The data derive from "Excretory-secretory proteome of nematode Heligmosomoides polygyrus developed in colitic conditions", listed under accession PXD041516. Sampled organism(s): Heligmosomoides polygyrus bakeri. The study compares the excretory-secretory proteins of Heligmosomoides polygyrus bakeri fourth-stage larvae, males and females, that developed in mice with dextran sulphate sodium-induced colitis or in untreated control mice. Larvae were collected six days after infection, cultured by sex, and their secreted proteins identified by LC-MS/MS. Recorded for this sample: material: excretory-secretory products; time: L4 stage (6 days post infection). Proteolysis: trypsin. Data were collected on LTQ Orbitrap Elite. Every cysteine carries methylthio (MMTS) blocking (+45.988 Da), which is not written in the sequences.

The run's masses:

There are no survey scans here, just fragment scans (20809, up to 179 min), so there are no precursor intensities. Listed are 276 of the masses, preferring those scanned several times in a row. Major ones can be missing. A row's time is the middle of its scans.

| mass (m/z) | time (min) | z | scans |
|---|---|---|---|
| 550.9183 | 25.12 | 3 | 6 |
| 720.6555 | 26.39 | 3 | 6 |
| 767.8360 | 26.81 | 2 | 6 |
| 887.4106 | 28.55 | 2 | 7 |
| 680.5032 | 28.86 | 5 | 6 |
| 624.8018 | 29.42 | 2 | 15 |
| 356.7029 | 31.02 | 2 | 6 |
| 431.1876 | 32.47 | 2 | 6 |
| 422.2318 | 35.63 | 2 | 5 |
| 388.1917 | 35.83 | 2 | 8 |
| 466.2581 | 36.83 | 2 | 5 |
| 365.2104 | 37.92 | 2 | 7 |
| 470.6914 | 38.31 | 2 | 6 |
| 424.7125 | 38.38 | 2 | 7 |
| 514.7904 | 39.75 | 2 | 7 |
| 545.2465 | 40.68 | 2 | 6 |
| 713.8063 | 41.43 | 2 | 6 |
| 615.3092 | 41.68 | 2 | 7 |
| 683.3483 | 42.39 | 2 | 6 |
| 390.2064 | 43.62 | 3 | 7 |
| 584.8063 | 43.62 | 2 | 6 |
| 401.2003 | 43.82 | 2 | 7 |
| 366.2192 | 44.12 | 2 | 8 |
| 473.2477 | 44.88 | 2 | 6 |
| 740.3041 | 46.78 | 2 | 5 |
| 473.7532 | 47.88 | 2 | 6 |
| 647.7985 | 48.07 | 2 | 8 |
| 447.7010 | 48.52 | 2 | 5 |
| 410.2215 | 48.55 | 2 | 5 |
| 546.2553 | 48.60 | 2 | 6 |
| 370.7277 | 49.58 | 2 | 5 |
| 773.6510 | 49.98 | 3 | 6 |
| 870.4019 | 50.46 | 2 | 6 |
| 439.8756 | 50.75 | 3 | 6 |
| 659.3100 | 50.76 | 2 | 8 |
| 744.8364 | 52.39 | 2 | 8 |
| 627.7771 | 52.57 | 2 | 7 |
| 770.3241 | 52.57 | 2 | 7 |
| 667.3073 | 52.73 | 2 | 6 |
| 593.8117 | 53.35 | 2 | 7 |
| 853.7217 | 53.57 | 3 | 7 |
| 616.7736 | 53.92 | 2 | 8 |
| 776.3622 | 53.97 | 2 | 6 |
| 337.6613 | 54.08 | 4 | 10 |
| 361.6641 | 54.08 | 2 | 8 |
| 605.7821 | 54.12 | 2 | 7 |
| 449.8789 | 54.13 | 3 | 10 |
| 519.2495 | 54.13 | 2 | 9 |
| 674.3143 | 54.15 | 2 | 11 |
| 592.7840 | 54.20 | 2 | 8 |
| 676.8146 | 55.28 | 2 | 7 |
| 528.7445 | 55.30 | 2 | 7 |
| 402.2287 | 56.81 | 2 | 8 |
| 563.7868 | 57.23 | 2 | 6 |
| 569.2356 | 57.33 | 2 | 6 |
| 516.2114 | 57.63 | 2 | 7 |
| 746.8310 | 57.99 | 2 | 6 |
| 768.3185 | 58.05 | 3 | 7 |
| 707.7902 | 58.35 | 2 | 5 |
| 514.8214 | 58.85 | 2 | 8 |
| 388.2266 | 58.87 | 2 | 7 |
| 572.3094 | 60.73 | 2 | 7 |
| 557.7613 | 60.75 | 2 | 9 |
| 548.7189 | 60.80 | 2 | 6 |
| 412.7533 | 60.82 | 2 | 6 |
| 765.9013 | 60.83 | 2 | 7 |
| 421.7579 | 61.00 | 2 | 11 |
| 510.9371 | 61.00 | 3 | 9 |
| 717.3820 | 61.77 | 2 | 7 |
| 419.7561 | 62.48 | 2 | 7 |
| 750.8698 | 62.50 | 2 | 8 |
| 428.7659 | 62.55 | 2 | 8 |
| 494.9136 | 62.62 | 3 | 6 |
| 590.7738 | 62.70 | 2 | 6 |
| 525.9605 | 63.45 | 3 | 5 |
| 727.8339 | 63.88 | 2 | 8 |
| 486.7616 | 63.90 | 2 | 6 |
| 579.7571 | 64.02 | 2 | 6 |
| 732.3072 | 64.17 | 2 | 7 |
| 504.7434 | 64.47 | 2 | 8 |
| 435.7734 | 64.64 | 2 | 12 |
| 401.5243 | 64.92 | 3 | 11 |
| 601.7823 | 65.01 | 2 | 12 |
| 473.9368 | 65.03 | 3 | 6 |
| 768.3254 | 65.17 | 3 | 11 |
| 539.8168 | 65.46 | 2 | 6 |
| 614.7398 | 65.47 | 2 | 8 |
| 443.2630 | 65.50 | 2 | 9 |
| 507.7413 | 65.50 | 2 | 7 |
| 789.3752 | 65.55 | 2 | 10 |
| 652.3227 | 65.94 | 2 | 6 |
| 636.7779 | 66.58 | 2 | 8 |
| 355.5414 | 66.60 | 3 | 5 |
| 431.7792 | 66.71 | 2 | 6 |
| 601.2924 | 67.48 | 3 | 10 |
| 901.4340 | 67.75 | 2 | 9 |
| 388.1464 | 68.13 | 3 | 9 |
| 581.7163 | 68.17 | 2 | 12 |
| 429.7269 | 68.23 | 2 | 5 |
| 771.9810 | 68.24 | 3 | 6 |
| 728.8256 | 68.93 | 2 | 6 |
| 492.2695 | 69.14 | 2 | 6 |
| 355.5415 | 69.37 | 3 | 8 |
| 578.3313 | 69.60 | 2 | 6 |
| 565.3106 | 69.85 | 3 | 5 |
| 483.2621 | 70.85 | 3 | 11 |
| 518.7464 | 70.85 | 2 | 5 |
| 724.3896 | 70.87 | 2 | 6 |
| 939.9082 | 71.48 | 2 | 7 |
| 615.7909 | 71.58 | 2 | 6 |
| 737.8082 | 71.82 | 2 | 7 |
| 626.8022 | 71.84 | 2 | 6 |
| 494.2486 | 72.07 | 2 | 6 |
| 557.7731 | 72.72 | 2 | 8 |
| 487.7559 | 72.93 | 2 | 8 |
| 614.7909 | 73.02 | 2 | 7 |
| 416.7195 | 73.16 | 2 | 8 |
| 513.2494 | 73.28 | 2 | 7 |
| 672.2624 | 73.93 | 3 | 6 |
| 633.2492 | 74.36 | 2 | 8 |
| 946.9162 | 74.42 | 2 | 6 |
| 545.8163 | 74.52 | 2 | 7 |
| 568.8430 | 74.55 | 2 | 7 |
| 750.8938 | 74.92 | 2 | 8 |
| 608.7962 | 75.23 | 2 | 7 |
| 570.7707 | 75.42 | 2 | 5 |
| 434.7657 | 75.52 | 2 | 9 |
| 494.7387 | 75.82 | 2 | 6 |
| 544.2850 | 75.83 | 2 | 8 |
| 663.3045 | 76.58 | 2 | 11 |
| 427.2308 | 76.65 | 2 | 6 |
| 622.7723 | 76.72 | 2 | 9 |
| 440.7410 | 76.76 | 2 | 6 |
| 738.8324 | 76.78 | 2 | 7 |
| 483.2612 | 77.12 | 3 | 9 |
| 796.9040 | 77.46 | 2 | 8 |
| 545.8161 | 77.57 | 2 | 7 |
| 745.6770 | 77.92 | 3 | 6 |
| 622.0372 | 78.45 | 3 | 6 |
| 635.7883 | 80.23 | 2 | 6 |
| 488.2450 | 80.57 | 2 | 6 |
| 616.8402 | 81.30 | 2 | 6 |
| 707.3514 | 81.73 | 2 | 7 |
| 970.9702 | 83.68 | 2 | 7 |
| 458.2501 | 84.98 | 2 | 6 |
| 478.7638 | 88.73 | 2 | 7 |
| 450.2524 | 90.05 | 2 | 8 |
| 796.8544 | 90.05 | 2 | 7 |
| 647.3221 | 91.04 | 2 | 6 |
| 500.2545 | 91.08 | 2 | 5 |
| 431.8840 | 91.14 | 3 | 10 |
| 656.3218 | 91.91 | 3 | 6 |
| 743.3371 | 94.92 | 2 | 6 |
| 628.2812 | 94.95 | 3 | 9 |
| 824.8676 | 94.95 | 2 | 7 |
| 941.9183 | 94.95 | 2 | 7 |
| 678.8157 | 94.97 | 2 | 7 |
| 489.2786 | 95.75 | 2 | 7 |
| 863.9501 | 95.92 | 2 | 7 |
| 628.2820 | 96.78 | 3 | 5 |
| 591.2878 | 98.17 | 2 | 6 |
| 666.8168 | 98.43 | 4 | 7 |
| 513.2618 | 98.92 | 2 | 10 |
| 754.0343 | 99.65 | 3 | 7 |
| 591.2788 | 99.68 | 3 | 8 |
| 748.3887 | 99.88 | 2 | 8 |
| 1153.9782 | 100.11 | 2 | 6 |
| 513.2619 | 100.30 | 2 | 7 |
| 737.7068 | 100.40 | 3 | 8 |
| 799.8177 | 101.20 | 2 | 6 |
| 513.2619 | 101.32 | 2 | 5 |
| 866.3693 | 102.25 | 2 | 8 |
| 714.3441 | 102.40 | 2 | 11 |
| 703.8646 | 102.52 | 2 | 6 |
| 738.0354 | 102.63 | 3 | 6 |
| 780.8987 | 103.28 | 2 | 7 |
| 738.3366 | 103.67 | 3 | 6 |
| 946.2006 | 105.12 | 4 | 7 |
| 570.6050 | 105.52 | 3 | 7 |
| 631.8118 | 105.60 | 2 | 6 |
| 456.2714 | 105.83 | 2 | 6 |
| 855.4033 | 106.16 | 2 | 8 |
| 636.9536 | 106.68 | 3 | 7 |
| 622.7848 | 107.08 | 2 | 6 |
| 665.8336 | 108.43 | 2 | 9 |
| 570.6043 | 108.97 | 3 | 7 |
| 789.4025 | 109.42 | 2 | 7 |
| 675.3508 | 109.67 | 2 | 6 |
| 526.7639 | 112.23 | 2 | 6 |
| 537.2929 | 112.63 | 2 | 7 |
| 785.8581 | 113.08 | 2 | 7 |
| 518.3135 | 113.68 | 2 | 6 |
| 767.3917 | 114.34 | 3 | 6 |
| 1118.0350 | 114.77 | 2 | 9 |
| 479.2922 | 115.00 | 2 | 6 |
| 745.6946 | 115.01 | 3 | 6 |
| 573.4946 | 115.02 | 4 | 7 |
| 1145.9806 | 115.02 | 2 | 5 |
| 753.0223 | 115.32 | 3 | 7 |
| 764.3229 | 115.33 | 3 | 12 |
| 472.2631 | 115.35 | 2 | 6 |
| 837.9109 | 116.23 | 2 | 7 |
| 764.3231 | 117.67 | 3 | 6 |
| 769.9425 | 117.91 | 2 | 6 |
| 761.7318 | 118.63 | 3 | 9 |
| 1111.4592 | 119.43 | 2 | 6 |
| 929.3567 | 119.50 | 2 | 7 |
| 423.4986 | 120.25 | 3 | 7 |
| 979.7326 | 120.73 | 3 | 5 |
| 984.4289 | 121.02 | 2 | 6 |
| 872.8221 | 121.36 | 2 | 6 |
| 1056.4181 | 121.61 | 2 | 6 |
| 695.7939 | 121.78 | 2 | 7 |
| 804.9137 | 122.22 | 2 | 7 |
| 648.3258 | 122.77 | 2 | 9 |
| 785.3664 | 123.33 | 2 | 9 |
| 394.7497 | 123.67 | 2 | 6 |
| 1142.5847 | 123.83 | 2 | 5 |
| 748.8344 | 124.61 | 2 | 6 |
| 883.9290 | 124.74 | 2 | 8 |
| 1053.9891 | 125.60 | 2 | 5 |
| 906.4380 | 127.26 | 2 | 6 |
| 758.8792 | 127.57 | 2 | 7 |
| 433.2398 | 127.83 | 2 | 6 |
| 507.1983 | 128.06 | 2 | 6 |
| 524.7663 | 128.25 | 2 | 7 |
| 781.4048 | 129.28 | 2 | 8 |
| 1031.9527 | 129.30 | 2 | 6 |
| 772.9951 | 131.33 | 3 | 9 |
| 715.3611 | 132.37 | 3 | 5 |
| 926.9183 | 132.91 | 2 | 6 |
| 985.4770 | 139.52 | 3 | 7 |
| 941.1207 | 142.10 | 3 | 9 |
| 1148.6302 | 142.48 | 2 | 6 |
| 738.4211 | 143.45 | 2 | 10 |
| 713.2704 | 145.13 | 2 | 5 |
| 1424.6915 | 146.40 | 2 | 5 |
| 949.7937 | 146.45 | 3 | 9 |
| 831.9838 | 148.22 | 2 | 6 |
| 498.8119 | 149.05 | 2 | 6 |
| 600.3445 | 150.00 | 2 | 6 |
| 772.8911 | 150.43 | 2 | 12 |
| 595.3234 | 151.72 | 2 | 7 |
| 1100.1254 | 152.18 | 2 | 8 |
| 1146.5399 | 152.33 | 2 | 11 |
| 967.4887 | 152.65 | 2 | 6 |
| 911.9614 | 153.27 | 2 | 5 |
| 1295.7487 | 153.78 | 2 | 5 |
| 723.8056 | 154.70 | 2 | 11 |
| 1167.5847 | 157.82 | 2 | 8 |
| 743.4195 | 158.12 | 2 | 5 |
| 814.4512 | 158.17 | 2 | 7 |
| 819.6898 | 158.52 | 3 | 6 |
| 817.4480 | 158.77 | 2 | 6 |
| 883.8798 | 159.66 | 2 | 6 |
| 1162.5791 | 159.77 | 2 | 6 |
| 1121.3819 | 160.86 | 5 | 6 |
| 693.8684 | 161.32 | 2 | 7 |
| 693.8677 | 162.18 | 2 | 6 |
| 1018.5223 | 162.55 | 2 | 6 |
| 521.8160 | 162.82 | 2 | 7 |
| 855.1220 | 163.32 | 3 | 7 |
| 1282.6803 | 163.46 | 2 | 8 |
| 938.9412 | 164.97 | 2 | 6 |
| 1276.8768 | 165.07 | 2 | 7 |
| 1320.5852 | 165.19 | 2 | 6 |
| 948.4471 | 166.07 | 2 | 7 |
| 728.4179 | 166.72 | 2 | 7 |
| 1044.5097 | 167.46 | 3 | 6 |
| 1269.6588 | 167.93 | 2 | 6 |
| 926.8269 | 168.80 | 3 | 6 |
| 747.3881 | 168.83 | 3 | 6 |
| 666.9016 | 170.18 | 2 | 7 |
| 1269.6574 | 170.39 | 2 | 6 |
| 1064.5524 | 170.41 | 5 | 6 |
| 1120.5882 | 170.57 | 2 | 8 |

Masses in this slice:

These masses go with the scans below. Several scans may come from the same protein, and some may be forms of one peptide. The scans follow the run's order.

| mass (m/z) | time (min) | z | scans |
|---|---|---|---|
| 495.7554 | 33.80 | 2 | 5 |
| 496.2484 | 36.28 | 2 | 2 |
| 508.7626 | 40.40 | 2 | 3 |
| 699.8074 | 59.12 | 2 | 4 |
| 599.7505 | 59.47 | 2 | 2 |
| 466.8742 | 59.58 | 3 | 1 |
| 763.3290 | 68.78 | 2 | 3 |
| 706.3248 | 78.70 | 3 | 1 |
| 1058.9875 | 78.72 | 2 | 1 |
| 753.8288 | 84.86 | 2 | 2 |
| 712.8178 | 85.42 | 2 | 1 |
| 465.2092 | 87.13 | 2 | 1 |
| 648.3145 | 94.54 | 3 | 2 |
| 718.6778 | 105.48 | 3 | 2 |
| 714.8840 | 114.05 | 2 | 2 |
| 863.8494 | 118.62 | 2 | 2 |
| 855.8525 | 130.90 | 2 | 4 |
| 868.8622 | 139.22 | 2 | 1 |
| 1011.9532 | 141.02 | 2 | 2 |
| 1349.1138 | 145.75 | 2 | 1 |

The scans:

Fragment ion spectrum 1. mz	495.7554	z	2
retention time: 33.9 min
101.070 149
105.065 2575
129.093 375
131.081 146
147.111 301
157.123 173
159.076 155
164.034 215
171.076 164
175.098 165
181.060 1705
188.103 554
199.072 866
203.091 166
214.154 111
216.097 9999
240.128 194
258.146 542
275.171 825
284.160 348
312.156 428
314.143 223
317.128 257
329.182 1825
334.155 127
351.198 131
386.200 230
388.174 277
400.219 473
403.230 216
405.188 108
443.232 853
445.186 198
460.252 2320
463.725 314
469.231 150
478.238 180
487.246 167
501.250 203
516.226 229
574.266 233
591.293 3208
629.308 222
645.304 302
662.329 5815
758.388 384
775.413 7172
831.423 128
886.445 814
Annotation: immonium Q (101.070), y1 (147.111), a2 (188.103), b2-17 (199.072), b2 (216.097), y2-17 (258.146), y2 (275.171), b3-17 (312.156), MGQ internal (317.128), b3 (329.182), y3-17 (386.200), b4 (400.219), y3 (403.230), MGQQ internal (445.186), y4 (460.252), precursor-17^2+ (487.246), y5-17 (574.266), y5 (591.293), y6-17 (645.304), y6 (662.329), y7-17 (758.388), y7 (775.413), y8-17 (886.445)
Proposed sequence: SQLAMGQQK
Conf.: near certain, 99%

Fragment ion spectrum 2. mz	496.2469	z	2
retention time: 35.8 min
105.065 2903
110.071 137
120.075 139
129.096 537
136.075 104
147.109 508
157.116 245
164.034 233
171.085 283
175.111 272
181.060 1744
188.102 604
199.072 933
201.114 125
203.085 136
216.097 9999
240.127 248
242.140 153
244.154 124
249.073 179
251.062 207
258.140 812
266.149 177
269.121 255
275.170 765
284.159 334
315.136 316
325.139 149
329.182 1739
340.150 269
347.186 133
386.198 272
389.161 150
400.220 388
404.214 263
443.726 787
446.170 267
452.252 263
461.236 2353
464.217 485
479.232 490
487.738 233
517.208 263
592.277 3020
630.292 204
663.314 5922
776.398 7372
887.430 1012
Relative to scan 1, this peptide measures about 0.98 Da heavier. The peaks in common include that scan's b2, b3, b4 and y2. Moved by the same mass: that scan's y3 to 404.214, y4 to 461.236, y5 to 592.277, y6 to 663.314, y7 to 776.398.
Annotation: a2 (188.102), b2-17 (199.072), AM internal (203.085), b2 (216.097), y2 (275.170), b3 (329.182), b4 (400.220), y3 (404.214), MGQ[Deamidated]Q internal (446.170), y4 (461.236), precursor-17^2+ (487.738), y5 (592.277), y6 (663.314), y7 (776.398), y8-17 (887.430)
Proposed sequence: SQLAMGQ[Deamidated]QK
Conf.: very likely, 95%

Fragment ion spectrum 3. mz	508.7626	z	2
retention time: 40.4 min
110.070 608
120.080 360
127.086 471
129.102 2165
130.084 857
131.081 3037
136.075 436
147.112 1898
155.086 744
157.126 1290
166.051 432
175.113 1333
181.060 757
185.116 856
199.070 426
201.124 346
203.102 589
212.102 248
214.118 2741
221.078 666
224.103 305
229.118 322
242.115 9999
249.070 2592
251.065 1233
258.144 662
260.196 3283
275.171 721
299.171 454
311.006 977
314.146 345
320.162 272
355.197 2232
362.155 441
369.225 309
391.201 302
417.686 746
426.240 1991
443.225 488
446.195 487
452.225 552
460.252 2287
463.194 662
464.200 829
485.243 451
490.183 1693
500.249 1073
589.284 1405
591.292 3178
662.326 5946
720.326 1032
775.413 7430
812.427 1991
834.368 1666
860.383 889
Against scan 1, this peptide measures about 26.01 Da heavier. Shared peaks include that scan's y1, y2, y4, y5, y6 and y7. Shifted by that mass: that scan's b2 to 242.115, b3 to 355.197, b4 to 426.240.
Annotation: y1-18 (129.102), y1 (147.112), a2 (214.118), b2-18 (224.103), b2 (242.115), y2-17 (258.144), y2 (275.171), GQQ internal (314.146), b3 (355.197), b4 (426.240), y4-17 (443.225), y4 (460.252), precursor-17^2+ (500.249), y5 (591.292), y6 (662.326), y7 (775.413)
Proposed sequence: [Delta:H(2)C(2)]-SQLAMGQQK
Conf.: very likely, 90%

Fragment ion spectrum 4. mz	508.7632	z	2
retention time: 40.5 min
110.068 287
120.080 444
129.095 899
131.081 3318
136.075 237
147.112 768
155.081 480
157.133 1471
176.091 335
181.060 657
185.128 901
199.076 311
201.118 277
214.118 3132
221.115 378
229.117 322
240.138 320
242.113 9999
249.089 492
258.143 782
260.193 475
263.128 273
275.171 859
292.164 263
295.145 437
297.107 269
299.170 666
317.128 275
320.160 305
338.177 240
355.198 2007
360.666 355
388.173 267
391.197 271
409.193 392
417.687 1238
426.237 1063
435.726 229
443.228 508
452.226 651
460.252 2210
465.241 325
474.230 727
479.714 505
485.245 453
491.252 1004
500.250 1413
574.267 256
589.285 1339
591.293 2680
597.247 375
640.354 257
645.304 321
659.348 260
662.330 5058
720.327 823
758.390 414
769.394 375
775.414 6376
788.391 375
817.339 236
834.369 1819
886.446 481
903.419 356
Same precursor as scan 3 and at about the same time. Recurring here: scan 3's b3, b4, y1, y2, y4, y5, y6 and y7.
Annotation: y1 (147.112), LA-28 internal (157.133), LA internal (185.128), a2 (214.118), b2 (242.113), y2-17 (258.143), y2 (275.171), MGQ internal (317.128), b3 (355.198), b4 (426.237), y4-17 (443.228), y4 (460.252), precursor-17^2+ (500.250), y5-17 (574.267), y5 (591.293), y6-17 (645.304), y6 (662.330), y7-17 (758.390), y7 (775.414), y8-17 (886.446)
Proposed sequence: [Delta:H(2)C(2)]-SQLAMGQQK
Conf.: very likely, 85%

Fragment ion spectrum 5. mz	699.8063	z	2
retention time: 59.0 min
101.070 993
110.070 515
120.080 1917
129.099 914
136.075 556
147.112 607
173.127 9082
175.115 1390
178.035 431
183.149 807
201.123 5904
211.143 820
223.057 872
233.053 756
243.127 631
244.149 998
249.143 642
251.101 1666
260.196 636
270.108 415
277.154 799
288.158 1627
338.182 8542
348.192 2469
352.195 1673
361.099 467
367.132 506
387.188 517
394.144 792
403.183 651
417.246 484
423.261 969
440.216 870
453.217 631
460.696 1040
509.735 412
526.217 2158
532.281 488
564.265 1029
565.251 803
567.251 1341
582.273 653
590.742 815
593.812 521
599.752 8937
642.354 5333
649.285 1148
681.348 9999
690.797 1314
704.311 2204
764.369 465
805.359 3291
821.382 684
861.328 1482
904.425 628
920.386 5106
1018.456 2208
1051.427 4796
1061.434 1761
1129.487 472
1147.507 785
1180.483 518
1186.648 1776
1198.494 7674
Annotation: immonium H (110.070), immonium F (120.080), immonium Y (136.075), a2 (173.127), b2 (201.123), y2 (338.182), b3 (348.192), FMD internal (394.144), y6^2+ (403.183), y7^2+ (460.696), y8^2+ (526.217), y4 (567.251), y9-18^2+ (590.742), y9^2+ (599.752), y10^2+ (649.285), precursor-18^2+ (690.797), y5 (704.311), y6 (805.359), y7 (920.386), y8 (1051.427), b9 (1061.434), y9-18 (1180.483), y9 (1198.494)
Proposed sequence: TVFMDTHNDYR
Conf.: near certain, 99%

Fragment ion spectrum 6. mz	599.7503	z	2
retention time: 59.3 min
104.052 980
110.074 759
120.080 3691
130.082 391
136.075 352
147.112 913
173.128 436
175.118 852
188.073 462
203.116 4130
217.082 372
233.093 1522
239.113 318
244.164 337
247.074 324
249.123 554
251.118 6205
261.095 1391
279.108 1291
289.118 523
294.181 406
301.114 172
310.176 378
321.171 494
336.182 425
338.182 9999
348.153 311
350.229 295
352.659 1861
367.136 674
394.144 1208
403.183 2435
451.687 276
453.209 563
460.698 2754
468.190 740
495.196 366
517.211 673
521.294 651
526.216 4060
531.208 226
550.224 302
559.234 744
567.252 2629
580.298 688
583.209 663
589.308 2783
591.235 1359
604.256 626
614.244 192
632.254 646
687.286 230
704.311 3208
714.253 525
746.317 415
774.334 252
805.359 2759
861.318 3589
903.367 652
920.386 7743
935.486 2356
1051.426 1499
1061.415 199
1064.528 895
Relative to scan 5, this peptide measures about 200.11 Da lighter. Recurring here: that scan's y4, y5, y6, y6^2+, y7, y7^2+, y8 and y8^2+. Shifted by that mass: that scan's b9 to 861.318 (b7 here).
Annotation: immonium M (104.052), immonium H (110.074), immonium F (120.080), immonium Y (136.075), y1 (175.118), DT internal (217.082), TH internal (239.113), MD internal (247.074), a2 (251.118), y2 (338.182), y5^2+ (352.659), HND internal (367.136), b3 (394.144), y6^2+ (403.183), y7-18^2+ (451.687), y3 (453.209), y7^2+ (460.698), y8-18^2+ (517.211), y8^2+ (526.216), y4-17 (550.224), y4 (567.252), precursor-17^2+ (591.235), a5 (604.256), b5-18 (614.244), b5 (632.254), y5-17 (687.286), y5 (704.311), y6 (805.359), b7 (861.318), y7-17 (903.367), y7 (920.386), y8 (1051.426)
Proposed sequence: FMDTHNDYR
Conf.: near certain, 99%

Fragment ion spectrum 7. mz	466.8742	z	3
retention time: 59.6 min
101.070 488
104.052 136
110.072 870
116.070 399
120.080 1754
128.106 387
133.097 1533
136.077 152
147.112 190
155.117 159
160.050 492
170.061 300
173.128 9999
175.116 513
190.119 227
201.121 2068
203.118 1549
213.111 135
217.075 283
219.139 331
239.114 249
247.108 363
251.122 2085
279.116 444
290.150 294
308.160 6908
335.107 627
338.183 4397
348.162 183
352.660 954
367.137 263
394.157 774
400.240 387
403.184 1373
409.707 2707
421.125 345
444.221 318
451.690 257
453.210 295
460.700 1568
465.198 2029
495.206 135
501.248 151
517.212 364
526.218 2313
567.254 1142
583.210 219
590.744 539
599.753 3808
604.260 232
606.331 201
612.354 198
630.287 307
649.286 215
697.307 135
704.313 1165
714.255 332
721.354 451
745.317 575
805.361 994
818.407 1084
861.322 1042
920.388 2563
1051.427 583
Same neutral mass as scan 5, in a different charge state. The peaks in common include that scan's y6, y6^2+, y7, y7^2+, y8, y8^2+, y9^2+ and y10^2+.
Annotation: immonium M (104.052), immonium H (110.072), immonium F (120.080), immonium Y (136.077), a2 (173.128), b2 (201.121), TH internal (239.114), FM-28 internal (251.122), FM internal (279.116), y2 (338.183), y5^2+ (352.660), HND internal (367.137), y6^2+ (403.184), y7-18^2+ (451.690), y3 (453.210), y7^2+ (460.700), b8-17^2+ (465.198), y8-18^2+ (517.212), y8^2+ (526.218), y4 (567.254), y9-18^2+ (590.744), y9^2+ (599.753), y10^2+ (649.286), y5 (704.313), y6 (805.361), y7 (920.388), y8 (1051.427)
Proposed sequence: TVFMDTHNDYR
Conf.: near certain, 99%

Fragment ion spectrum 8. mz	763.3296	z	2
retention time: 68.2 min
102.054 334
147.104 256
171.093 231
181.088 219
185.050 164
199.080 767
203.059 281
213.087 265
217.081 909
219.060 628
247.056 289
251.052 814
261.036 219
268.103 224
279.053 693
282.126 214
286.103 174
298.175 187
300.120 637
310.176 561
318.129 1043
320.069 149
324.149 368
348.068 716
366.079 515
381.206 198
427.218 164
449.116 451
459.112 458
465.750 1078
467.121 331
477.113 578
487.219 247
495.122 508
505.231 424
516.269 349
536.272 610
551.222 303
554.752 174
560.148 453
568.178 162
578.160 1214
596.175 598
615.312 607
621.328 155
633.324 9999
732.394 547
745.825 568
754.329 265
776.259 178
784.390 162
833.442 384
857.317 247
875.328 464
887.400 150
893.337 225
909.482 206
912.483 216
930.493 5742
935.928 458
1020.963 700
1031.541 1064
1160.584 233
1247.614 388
Annotation: a1 (102.054), SE internal (217.081), a2 (251.052), b2-18 (261.036), PTV internal (298.175), SET-18 internal (300.120), y2 (310.176), SET internal (318.129), b3-18 (348.068), b3 (366.079), y8^2+ (465.750), b4-18 (477.113), PPEY internal (487.219), b4 (495.122), y9^2+ (516.269), y4 (536.272), a5 (568.178), b5-18 (578.160), b5 (596.175), y5-18 (615.312), PTVPPE internal (621.328), y5 (633.324), y6 (732.394), precursor-18^2+ (754.329), b7-18 (776.259), y7 (833.442), b8-18 (875.328), b8 (893.337), y8-18 (912.483), y8 (930.493), y9 (1031.541), y10 (1160.584), y11 (1247.614)
Proposed sequence: ECSETPTVPPEYK
Conf.: near certain, 99%

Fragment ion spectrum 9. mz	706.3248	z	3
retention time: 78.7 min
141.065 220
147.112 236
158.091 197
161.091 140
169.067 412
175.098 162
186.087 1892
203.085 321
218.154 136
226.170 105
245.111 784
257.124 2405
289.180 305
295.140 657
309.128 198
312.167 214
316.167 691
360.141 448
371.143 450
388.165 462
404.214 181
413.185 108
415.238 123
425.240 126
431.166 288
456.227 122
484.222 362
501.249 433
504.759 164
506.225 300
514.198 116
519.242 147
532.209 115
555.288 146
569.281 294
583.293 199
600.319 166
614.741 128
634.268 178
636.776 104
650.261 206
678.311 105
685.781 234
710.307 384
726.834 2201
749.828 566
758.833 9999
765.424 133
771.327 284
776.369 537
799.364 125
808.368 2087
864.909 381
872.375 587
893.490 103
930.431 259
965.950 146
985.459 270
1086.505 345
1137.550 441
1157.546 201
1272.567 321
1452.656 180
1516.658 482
Annotation: y1 (147.112), a2 (158.091), b2 (186.087), AM internal (203.085), b3 (257.124), y6-17^2+ (309.128), AML internal (316.167), b4-17 (371.143), b4 (388.165), y4 (404.214), AMLV internal (415.238), b5-17 (484.222), b5 (501.249), y5 (519.242), PM[Oxidation]DAT internal (532.209), b6-17 (583.293), b6 (600.319), y6 (634.268), y13-64^2+ (678.311), y13^2+ (710.307), y14-64^2+ (726.834), y14-18^2+ (749.828), y14^2+ (758.833), y7 (771.327), y15-64^2+ (776.369), b15^2+ (799.364), y15^2+ (808.368), y16^2+ (864.909), y8 (872.375), y17^2+ (930.431), y18^2+ (965.950), y9 (985.459), y10 (1086.505), y11 (1157.546), y12 (1272.567), y14-64 (1452.656), y14 (1516.658)
Proposed sequence: ANAMLVPM[Oxidation]DATITHDDDAAK picked at isotope +1
Conf.: very likely, 85%

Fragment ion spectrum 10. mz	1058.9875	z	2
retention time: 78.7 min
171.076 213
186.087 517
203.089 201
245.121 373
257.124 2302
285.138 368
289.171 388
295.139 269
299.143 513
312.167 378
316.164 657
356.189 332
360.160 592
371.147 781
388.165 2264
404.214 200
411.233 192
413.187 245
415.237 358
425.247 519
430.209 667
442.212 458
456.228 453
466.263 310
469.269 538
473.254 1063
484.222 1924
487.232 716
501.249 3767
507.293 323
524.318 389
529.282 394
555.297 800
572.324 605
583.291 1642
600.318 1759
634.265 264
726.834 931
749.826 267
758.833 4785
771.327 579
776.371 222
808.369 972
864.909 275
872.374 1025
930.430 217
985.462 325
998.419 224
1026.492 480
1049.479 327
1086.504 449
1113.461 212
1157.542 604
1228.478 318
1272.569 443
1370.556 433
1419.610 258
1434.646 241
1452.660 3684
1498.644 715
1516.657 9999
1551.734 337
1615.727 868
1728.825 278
Annotation: b2 (186.087), b3 (257.124), b4 (388.165), y4 (404.214), AMLV internal (415.237), NAML internal (430.209), a5 (473.254), b5-17 (484.222), b5 (501.249), a6 (572.324), b6-17 (583.291), b6 (600.318), y6 (634.265), y14-64^2+ (726.834), y14-18^2+ (749.826), y14^2+ (758.833), y7 (771.327), y15-64^2+ (776.371), y15^2+ (808.369), y16^2+ (864.909), y8 (872.374), y17^2+ (930.430), y9 (985.462), precursor-64^2+ (1026.492), precursor-18^2+ (1049.479), y10 (1086.504), y11 (1157.542), y12 (1272.569), y13 (1419.610), y14-64 (1452.660), y14-18 (1498.644), y14 (1516.657), y15-64 (1551.734), y15 (1615.727), y16 (1728.825)
Proposed sequence: ANAMLVPM[Oxidation]DATITHDDDAAK picked at isotope +1
Conf.: very likely, 95%

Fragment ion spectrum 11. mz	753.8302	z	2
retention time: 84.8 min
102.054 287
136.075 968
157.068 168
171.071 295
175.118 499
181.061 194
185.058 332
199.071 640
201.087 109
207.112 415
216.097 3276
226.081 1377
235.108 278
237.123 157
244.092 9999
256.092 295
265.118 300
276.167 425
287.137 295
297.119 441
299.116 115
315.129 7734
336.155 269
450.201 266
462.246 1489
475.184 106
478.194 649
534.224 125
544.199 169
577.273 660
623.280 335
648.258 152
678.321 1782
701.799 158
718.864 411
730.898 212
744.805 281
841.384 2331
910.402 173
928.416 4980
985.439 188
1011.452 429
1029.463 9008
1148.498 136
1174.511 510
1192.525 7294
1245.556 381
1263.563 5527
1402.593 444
Annotation: immonium E (102.054), immonium Y (136.075), y1 (175.118), EA internal (201.087), AY-28 internal (207.112), a2 (216.097), b2-18 (226.081), AY internal (235.108), YT-28 internal (237.123), b2 (244.092), YT internal (265.118), y2 (276.167), a3 (287.137), b3-18 (297.119), b3 (315.129), AYT internal (336.155), a4 (450.201), y3 (462.246), b4 (478.194), y4 (577.273), y10-18^2+ (623.280), b6-18 (648.258), y5 (678.321), y6 (841.384), y7-18 (910.402), y7 (928.416), y8-18 (1011.452), y8 (1029.463), y9-18 (1174.511), y9 (1192.525), y10-18 (1245.556), y10 (1263.563)
Proposed sequence: NEAYTSYTDWTR
Conf.: near certain, 99%

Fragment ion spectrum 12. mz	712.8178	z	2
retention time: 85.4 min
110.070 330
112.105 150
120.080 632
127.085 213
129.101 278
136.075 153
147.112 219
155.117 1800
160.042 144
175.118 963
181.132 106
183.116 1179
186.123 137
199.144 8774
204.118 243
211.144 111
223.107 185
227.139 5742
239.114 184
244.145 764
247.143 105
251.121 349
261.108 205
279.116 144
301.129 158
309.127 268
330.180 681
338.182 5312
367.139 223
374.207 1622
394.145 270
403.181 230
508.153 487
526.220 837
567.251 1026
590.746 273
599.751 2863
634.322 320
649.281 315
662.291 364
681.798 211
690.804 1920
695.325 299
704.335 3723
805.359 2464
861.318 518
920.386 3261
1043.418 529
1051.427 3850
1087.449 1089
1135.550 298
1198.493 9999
Against scan 7, this peptide measures about 26.02 Da heavier. The peaks in common include scan 7's y4, y6, y6^2+, y7, y8, y8^2+, y9^2+ and y10^2+. Moved by the same mass: scan 7's b2 to 227.139.
Annotation: immonium H (110.070), immonium F (120.080), immonium Y (136.075), y1 (175.118), a2 (199.144), b2 (227.139), TH internal (239.114), VF internal (247.143), FM-28 internal (251.121), FM internal (279.116), y2 (338.182), HND internal (367.139), b3 (374.207), FMD internal (394.145), y6^2+ (403.181), y8^2+ (526.220), y4 (567.251), y9-18^2+ (590.746), y9^2+ (599.751), y10^2+ (649.281), y6 (805.359), y7 (920.386), y8 (1051.427), b9 (1087.449), y9 (1198.493)
Proposed sequence: [Delta:H(2)C(2)]-TVFMDTHNDYR
Conf.: toss-up, 60%

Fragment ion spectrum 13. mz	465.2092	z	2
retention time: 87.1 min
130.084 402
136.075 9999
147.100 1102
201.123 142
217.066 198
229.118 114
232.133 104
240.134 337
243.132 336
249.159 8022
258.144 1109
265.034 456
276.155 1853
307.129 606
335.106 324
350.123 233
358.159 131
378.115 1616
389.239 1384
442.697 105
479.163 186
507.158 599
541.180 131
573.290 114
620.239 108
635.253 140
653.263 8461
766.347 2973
Annotation: y1-17 (130.084), immonium Y (136.075), DI-28 internal (201.123), DI internal (229.118), IE internal (243.132), a2 (249.159), y2-18 (258.144), y2 (276.155), DIE internal (358.159), ICD internal (378.115), y3 (389.239), CDIE internal (507.158), b4 (541.180), y5-18 (635.253), y5 (653.263), y6 (766.347)
Proposed sequence: YICDIEK
Conf.: very likely, 95%

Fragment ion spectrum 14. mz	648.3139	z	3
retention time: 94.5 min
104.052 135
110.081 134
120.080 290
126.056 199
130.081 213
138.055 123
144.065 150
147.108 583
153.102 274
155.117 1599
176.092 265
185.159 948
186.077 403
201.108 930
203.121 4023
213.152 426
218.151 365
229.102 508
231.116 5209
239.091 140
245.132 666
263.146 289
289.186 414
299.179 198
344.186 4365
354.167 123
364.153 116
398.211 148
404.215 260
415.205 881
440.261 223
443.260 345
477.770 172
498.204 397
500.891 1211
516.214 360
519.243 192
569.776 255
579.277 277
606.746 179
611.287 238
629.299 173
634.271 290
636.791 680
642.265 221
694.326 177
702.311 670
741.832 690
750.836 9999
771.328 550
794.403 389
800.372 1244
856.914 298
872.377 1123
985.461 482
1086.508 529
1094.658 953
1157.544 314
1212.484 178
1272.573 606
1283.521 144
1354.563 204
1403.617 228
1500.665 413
Annotation: immonium M (104.052), PM-28 internal (201.108), a2 (203.121), y2 (218.151), PM internal (229.102), b2 (231.116), ML internal (245.132), y3 (289.186), y4 (404.215), PMDAT internal (516.214), y5 (519.243), y11^2+ (579.277), PMDATI internal (629.299), y6 (634.271), y12^2+ (636.791), y13^2+ (702.311), y14-18^2+ (741.832), y14^2+ (750.836), y7 (771.328), y15^2+ (800.372), y16^2+ (856.914), y8 (872.377), y9 (985.461), y10 (1086.508), y11 (1157.544), y12 (1272.573), y13 (1403.617), y14 (1500.665)
Proposed sequence: VMLVPMDATITHDDDAAK
Conf.: near certain, 99%

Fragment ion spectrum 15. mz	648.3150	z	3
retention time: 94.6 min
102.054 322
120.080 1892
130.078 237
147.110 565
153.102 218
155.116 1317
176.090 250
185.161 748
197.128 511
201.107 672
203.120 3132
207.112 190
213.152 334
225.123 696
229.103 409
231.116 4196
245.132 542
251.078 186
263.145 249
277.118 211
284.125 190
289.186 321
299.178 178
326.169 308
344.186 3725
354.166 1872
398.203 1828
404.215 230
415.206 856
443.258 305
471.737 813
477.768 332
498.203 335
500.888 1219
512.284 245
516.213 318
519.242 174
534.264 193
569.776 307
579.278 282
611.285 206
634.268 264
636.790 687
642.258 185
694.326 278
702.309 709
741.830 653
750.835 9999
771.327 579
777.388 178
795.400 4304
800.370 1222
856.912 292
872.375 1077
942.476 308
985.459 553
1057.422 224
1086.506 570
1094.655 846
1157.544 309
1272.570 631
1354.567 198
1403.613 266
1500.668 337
The same precursor as scan 14 and at about the same time. Recurring here: scan 14's y12, y12^2+, y13, y13^2+, y14, y14^2+, y15^2+ and y16^2+.
Annotation: VP internal (197.128), PM-28 internal (201.107), a2 (203.120), PM internal (229.103), b2 (231.116), ML internal (245.132), y3 (289.186), y4 (404.215), PMDAT internal (516.213), y5 (519.242), y11^2+ (579.278), y6 (634.268), y12^2+ (636.790), y13^2+ (702.309), y14-18^2+ (741.830), y14^2+ (750.835), y7 (771.327), y15^2+ (800.370), y16^2+ (856.912), y8 (872.375), y9 (985.459), y10 (1086.506), y11 (1157.544), y12 (1272.570), y13 (1403.613), y14 (1500.668)
Proposed sequence: VMLVPMDATITHDDDAAK
Conf.: near certain, 99%

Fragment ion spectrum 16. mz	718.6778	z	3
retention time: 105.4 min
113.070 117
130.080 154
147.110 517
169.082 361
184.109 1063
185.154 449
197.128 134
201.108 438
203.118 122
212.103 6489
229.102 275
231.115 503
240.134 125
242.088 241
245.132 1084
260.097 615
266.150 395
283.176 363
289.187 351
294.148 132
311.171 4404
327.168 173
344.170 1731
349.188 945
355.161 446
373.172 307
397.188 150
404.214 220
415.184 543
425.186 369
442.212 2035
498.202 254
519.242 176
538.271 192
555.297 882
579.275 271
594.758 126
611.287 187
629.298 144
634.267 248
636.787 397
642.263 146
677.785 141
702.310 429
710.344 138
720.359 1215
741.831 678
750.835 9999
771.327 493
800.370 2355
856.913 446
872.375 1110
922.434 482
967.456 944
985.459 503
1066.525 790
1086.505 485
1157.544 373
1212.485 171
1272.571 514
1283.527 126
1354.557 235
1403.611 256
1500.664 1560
Against scan 15, this peptide measures about 211.09 Da heavier. Shared peaks include that scan's y12, y12^2+, y13, y13^2+, y14, y14^2+, y15^2+ and y16^2+. Shifted by that mass: that scan's b2 to 442.212 (b4 here).
Annotation: y1 (147.110), a2 (184.109), VP internal (197.128), b2 (212.103), PM internal (229.102), VM internal (231.115), ML internal (245.132), a3 (283.176), y3 (289.187), b3-17 (294.148), b3 (311.171), y4 (404.214), b4-17 (425.186), b4 (442.212), y5 (519.242), b5-17 (538.271), b5 (555.297), y11^2+ (579.275), PMDATI internal (629.298), y6 (634.267), y12^2+ (636.787), y13^2+ (702.310), y14-18^2+ (741.831), y14^2+ (750.835), y7 (771.327), y15^2+ (800.370), y16^2+ (856.913), y8 (872.375), y17^2+ (922.434), y9-18 (967.456), y9 (985.459), y10 (1086.505), y11 (1157.544), y12 (1272.571), y13 (1403.611), y14 (1500.664)
Proposed sequence: [Delta:H(2)C(2)]-ANVMLVPMDATITHDDDAAK
Conf.: very likely, 85%

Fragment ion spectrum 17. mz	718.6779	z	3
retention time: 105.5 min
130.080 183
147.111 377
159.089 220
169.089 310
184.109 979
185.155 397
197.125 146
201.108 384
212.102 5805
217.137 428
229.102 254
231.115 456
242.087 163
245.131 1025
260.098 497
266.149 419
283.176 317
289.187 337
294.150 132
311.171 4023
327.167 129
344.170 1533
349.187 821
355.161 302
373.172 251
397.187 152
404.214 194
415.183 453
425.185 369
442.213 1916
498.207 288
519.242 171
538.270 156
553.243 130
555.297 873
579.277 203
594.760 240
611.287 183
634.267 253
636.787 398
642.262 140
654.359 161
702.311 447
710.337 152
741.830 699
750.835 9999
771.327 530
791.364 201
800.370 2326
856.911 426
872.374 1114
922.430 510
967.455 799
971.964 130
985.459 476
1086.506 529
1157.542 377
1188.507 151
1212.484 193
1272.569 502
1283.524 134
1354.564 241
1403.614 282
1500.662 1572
The same precursor as scan 16 and at about the same time. The peaks in common include scan 16's y12^2+, y13, y13^2+, y14, y14^2+, y15^2+, y16^2+ and y17^2+.
Annotation: y1 (147.111), a2 (184.109), PM-28 internal (201.108), b2 (212.102), ML-28 internal (217.137), PM internal (229.102), VM internal (231.115), ML internal (245.131), a3 (283.176), y3 (289.187), b3 (311.171), y4 (404.214), b4-17 (425.185), b4 (442.213), y5 (519.242), b5-17 (538.270), b5 (555.297), y11^2+ (579.277), y6 (634.267), y12^2+ (636.787), b6 (654.359), y13^2+ (702.311), y14-18^2+ (741.830), y14^2+ (750.835), y7 (771.327), y15-18^2+ (791.364), y15^2+ (800.370), y16^2+ (856.911), y8 (872.374), y17^2+ (922.430), y9-18 (967.455), y18^2+ (971.964), y9 (985.459), y10 (1086.506), y11 (1157.542), y12 (1272.569), y13 (1403.614), y14 (1500.662)
Proposed sequence: [Delta:H(2)C(2)]-ANVMLVPMDATITHDDDAAK
Conf.: very likely, 85%

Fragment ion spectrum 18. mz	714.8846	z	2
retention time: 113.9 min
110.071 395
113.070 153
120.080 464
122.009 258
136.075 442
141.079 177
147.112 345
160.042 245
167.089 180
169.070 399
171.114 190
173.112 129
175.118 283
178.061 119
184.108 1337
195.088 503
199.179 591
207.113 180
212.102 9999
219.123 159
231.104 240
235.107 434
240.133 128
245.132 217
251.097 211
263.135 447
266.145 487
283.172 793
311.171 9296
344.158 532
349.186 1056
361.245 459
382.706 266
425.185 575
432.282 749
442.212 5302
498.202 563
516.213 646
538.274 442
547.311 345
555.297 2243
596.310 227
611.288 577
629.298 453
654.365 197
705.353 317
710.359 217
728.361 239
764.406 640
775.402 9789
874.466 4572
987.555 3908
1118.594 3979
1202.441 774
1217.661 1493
Annotation: y1 (147.112), a2 (184.108), b2 (212.102), ML internal (245.132), b3 (311.171), y3 (361.245), b4-17 (425.185), y4 (432.282), b4 (442.212), PMDAT internal (516.213), b5-17 (538.274), y5 (547.311), b5 (555.297), PMDATI internal (629.298), b6 (654.365), y7 (775.402), y8 (874.466), y9 (987.555), y10 (1118.594), y11 (1217.661)
Proposed sequence: [Delta:H(2)C(2)]-ANVMLVPMDATIK
Conf.: very likely, 85%

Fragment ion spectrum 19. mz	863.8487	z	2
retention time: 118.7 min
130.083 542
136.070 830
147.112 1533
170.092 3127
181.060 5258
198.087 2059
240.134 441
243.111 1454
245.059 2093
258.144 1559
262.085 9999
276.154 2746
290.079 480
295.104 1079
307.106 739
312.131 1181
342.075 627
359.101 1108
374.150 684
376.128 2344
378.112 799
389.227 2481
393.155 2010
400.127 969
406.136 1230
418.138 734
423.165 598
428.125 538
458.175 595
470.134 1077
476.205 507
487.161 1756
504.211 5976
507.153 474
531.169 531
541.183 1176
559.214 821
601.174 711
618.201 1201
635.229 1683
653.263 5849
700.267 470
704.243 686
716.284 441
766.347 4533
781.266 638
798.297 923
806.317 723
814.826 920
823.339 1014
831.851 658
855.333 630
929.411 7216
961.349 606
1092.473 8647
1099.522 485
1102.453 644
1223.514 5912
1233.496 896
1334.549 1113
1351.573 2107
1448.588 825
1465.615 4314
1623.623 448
Compared with scan 13, this peptide measures about 797.28 Da heavier. Shared peaks include that scan's y2, y5 and y6.
Annotation: y1 (147.112), b2-64 (198.087), b2-17 (245.059), y2-18 (258.144), b2 (262.085), y2 (276.154), b3-64 (312.131), b3-17 (359.101), NQM internal (374.150), b3 (376.128), ICD internal (378.112), MYY internal (458.175), b4-17 (487.161), b5-17 (618.201), b5 (635.229), y5 (653.263), y6 (766.347), b6-17 (781.266), b6 (798.297), precursor-64^2+ (831.851), precursor-17^2+ (855.333), y7 (929.411), b7 (961.349), y8 (1092.473), y9 (1223.514), y10-17 (1334.549), y10 (1351.573), y11-17 (1448.588), y11 (1465.615)
Proposed sequence: NM[Oxidation]NQMYYICDIEK
Conf.: near certain, 99%

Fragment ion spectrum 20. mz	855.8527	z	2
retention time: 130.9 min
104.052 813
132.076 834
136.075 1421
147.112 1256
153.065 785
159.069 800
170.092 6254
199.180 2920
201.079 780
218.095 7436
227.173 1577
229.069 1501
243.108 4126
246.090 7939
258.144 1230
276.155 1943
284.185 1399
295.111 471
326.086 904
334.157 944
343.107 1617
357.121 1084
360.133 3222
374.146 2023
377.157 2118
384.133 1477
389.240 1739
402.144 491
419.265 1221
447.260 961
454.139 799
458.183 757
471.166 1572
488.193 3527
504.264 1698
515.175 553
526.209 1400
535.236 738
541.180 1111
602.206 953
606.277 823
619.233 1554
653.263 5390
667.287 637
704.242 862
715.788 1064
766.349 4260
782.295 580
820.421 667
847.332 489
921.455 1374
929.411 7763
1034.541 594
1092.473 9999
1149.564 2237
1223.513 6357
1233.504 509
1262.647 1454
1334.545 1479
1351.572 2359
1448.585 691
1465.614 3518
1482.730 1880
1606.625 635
Compared with scan 19, the neutral mass is about 15.99 Da lighter. Recurring here: scan 19's y2, y5, y6, y7, y8, y9, y10 and y11. Shifted by that mass: scan 19's b2 to 246.090, b3 to 360.133, b5 to 619.233, b6 to 782.295.
Annotation: immonium M (104.052), immonium Y (136.075), y1 (147.112), a2 (218.095), NQ internal (243.108), b2 (246.090), y2-18 (258.144), y2 (276.155), MY internal (295.111), b3-17 (343.107), b3 (360.133), y3 (389.240), b4-17 (471.166), b4 (488.193), y4 (504.264), YICD internal (541.180), b5-17 (602.206), b5 (619.233), y5 (653.263), y10-18^2+ (667.287), y6 (766.349), b6 (782.295), precursor-17^2+ (847.332), y7 (929.411), y8 (1092.473), y9 (1223.513), y10-17 (1334.545), y10 (1351.572), y11-17 (1448.585), y11 (1465.614)
Proposed sequence: NMNQMYYICDIEK
Conf.: near certain, 99%

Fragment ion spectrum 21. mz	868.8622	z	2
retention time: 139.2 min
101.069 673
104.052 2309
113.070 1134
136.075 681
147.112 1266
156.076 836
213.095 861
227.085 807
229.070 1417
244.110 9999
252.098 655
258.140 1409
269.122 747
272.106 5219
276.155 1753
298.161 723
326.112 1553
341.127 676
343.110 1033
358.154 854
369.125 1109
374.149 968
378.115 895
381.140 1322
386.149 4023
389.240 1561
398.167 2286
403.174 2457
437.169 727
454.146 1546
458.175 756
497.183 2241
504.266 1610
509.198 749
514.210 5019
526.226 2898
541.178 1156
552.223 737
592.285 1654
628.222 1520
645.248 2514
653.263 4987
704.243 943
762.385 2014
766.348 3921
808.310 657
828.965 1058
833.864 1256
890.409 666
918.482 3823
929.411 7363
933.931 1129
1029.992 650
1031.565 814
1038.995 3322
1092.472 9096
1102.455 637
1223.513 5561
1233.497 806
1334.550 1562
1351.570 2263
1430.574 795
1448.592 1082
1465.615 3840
Against scan 20, the neutral mass is about 26.02 Da heavier. The peaks in common include that scan's y4, y5, y6, y7, y8, y9, y10 and y11. Moved by the same mass: scan 20's b2 to 272.106, b3 to 386.149, b4 to 514.210, b5 to 645.248, b6 to 808.310.
Annotation: immonium Q (101.069), immonium M (104.052), a1 (113.070), immonium Y (136.075), y1 (147.112), a2 (244.110), b2 (272.106), y2 (276.155), a3 (358.154), b3-17 (369.125), MNQ internal (374.149), ICD internal (378.115), b3 (386.149), y3 (389.240), MYY internal (458.175), b4-17 (497.183), y4 (504.266), b4 (514.210), YICD internal (541.178), b5-17 (628.222), b5 (645.248), y5 (653.263), y6 (766.348), b6 (808.310), y7 (929.411), y8 (1092.472), y9 (1223.513), y10-17 (1334.550), y10 (1351.570), y11-17 (1448.592), y11 (1465.615)
Proposed sequence: [Delta:H(2)C(2)]-NMNQMYYICDIEK
Conf.: likely, 75%

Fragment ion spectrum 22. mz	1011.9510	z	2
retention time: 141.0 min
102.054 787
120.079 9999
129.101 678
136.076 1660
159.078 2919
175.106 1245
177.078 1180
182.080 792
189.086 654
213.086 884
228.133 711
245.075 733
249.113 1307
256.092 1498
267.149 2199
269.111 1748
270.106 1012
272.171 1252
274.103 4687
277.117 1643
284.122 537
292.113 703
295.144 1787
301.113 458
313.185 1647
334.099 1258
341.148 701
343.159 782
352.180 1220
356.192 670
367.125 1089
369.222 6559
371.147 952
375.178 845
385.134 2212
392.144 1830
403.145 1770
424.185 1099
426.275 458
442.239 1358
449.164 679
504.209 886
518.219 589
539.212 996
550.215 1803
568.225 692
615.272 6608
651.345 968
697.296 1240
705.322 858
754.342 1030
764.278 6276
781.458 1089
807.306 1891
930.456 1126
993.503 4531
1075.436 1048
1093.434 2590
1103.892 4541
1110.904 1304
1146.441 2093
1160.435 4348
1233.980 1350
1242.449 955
Annotation: immonium E (102.054), immonium Y (136.076), y1 (182.080), y2 (269.111), b3 (313.185), b4 (426.275), b6-17 (651.345), b7 (781.458), b8 (930.456), y9-18 (1075.436), y9 (1093.434), y10 (1242.449)
Proposed sequence: VVNLNQLCPYNEGYTSY
Conf.: very likely, 85%

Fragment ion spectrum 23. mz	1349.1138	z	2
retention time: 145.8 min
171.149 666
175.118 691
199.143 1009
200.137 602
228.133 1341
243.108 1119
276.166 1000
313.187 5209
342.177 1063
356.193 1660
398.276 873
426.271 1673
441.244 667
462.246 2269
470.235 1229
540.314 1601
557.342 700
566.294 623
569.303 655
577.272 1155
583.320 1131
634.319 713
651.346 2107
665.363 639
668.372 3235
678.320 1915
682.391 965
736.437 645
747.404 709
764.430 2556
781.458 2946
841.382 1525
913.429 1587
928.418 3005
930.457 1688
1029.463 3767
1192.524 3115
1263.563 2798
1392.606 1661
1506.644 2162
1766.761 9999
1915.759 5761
Annotation: a2 (171.149), y1 (175.118), b2 (199.143), NL-28 internal (200.137), NL internal (228.133), NQ internal (243.108), y2 (276.166), b3 (313.187), NLN internal (342.177), LNQ internal (356.193), a4 (398.276), b4 (426.271), VNLN internal (441.244), y3 (462.246), NLNQ internal (470.235), b5 (540.314), y4 (577.272), b6-17 (651.346), b6 (668.372), y5 (678.320), b7-17 (764.430), b7 (781.458), y6 (841.382), b8-17 (913.429), y7 (928.418), b8 (930.457), y8 (1029.463), y9 (1192.524), y10 (1263.563), y11 (1392.606), y12 (1506.644), y14 (1766.761), y15 (1915.759)
Proposed sequence: VVNLNQLCPYNEAYTSYTDWTR picked at isotope +1
Conf.: near certain, 99%

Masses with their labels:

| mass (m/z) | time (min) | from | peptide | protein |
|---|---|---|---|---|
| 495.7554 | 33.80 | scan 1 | SQLAMGQQK | Venom allergen/ancylostoma secreted protein-like 7 isoform 3 (G4XWX6) |
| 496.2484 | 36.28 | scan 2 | SQLAMGQ[Deamidated]QK | Venom allergen/ancylostoma secreted protein-like 7 isoform 3 (G4XWX6) |
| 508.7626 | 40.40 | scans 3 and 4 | [Delta:H(2)C(2)]-SQLAMGQQK | Venom allergen/ancylostoma secreted protein-like 7 isoform 3 (G4XWX6) |
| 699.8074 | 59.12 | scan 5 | TVFMDTHNDYR | Venom allergen/ancylostoma secreted protein-like 7 isoform 3 (G4XWX6) |
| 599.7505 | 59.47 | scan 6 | FMDTHNDYR | Venom allergen/ancylostoma secreted protein-like 7 isoform 3 (G4XWX6) |
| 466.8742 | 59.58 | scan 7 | TVFMDTHNDYR | Venom allergen/ancylostoma secreted protein-like 7 isoform 3 (G4XWX6) |
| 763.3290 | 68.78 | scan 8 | ECSETPTVPPEYK | Venom allergen/ancylostoma secreted protein-like 7 isoform 3 (G4XWX6) |
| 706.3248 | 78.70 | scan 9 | ANAMLVPM[Oxidation]DATITHDDDAAK picked at isotope +1 | Venom allergen/ancylostoma secreted protein-like 7 isoform 3 (G4XWX6) |
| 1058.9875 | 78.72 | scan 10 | ANAMLVPM[Oxidation]DATITHDDDAAK picked at isotope +1 | Venom allergen/ancylostoma secreted protein-like 7 isoform 3 (G4XWX6) |
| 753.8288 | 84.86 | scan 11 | NEAYTSYTDWTR | Venom allergen/ancylostoma secreted protein-like 7 isoform 3 (G4XWX6) |
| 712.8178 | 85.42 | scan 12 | [Delta:H(2)C(2)]-TVFMDTHNDYR (uncertain) | Venom allergen/ancylostoma secreted protein-like 7 isoform 3 (G4XWX6), if the peptide is right |
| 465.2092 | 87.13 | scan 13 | YICDIEK | Venom allergen/ancylostoma secreted protein-like 7 isoform 3 (G4XWX6) |
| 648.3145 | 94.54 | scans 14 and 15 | VMLVPMDATITHDDDAAK | a variant or close relative of Venom allergen/ancylostoma secreted protein-like 7 isoform 3 (G4XWX6) |
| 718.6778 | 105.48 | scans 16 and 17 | [Delta:H(2)C(2)]-ANVMLVPMDATITHDDDAAK | a variant or close relative of Venom allergen/ancylostoma secreted protein-like 7 isoform 3 (G4XWX6) |
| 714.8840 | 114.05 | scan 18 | [Delta:H(2)C(2)]-ANVMLVPMDATIK | a variant or close relative of Venom allergen/ancylostoma secreted protein-like 7 isoform 3 (G4XWX6) |
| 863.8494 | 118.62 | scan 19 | NM[Oxidation]NQMYYICDIEK | Venom allergen/ancylostoma secreted protein-like 7 isoform 3 (G4XWX6) |
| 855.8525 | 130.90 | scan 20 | NMNQMYYICDIEK | Venom allergen/ancylostoma secreted protein-like 7 isoform 3 (G4XWX6) |
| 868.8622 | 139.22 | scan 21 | [Delta:H(2)C(2)]-NMNQMYYICDIEK (uncertain) | Venom allergen/ancylostoma secreted protein-like 7 isoform 3 (G4XWX6), if the peptide is right |
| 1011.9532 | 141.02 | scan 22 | VVNLNQLCPYNEGYTSY | a variant or close relative of Venom allergen/ancylostoma secreted protein-like 7 isoform 3 (G4XWX6) |
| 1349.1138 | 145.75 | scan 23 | VVNLNQLCPYNEAYTSYTDWTR picked at isotope +1 | Venom allergen/ancylostoma secreted protein-like 7 isoform 3 (G4XWX6) |

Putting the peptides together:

- Scans 1, 2, 3, 4, 5, 6, 7, 8, 9, 10, 11, 13, 14, 15, 16, 17, 18, 19, 20, 22 and 23: 13 peptides of Venom allergen/ancylostoma secreted protein-like 7 isoform 3 (G4XWX6) or of its close relatives. Scans 12 and 21 may belong here too.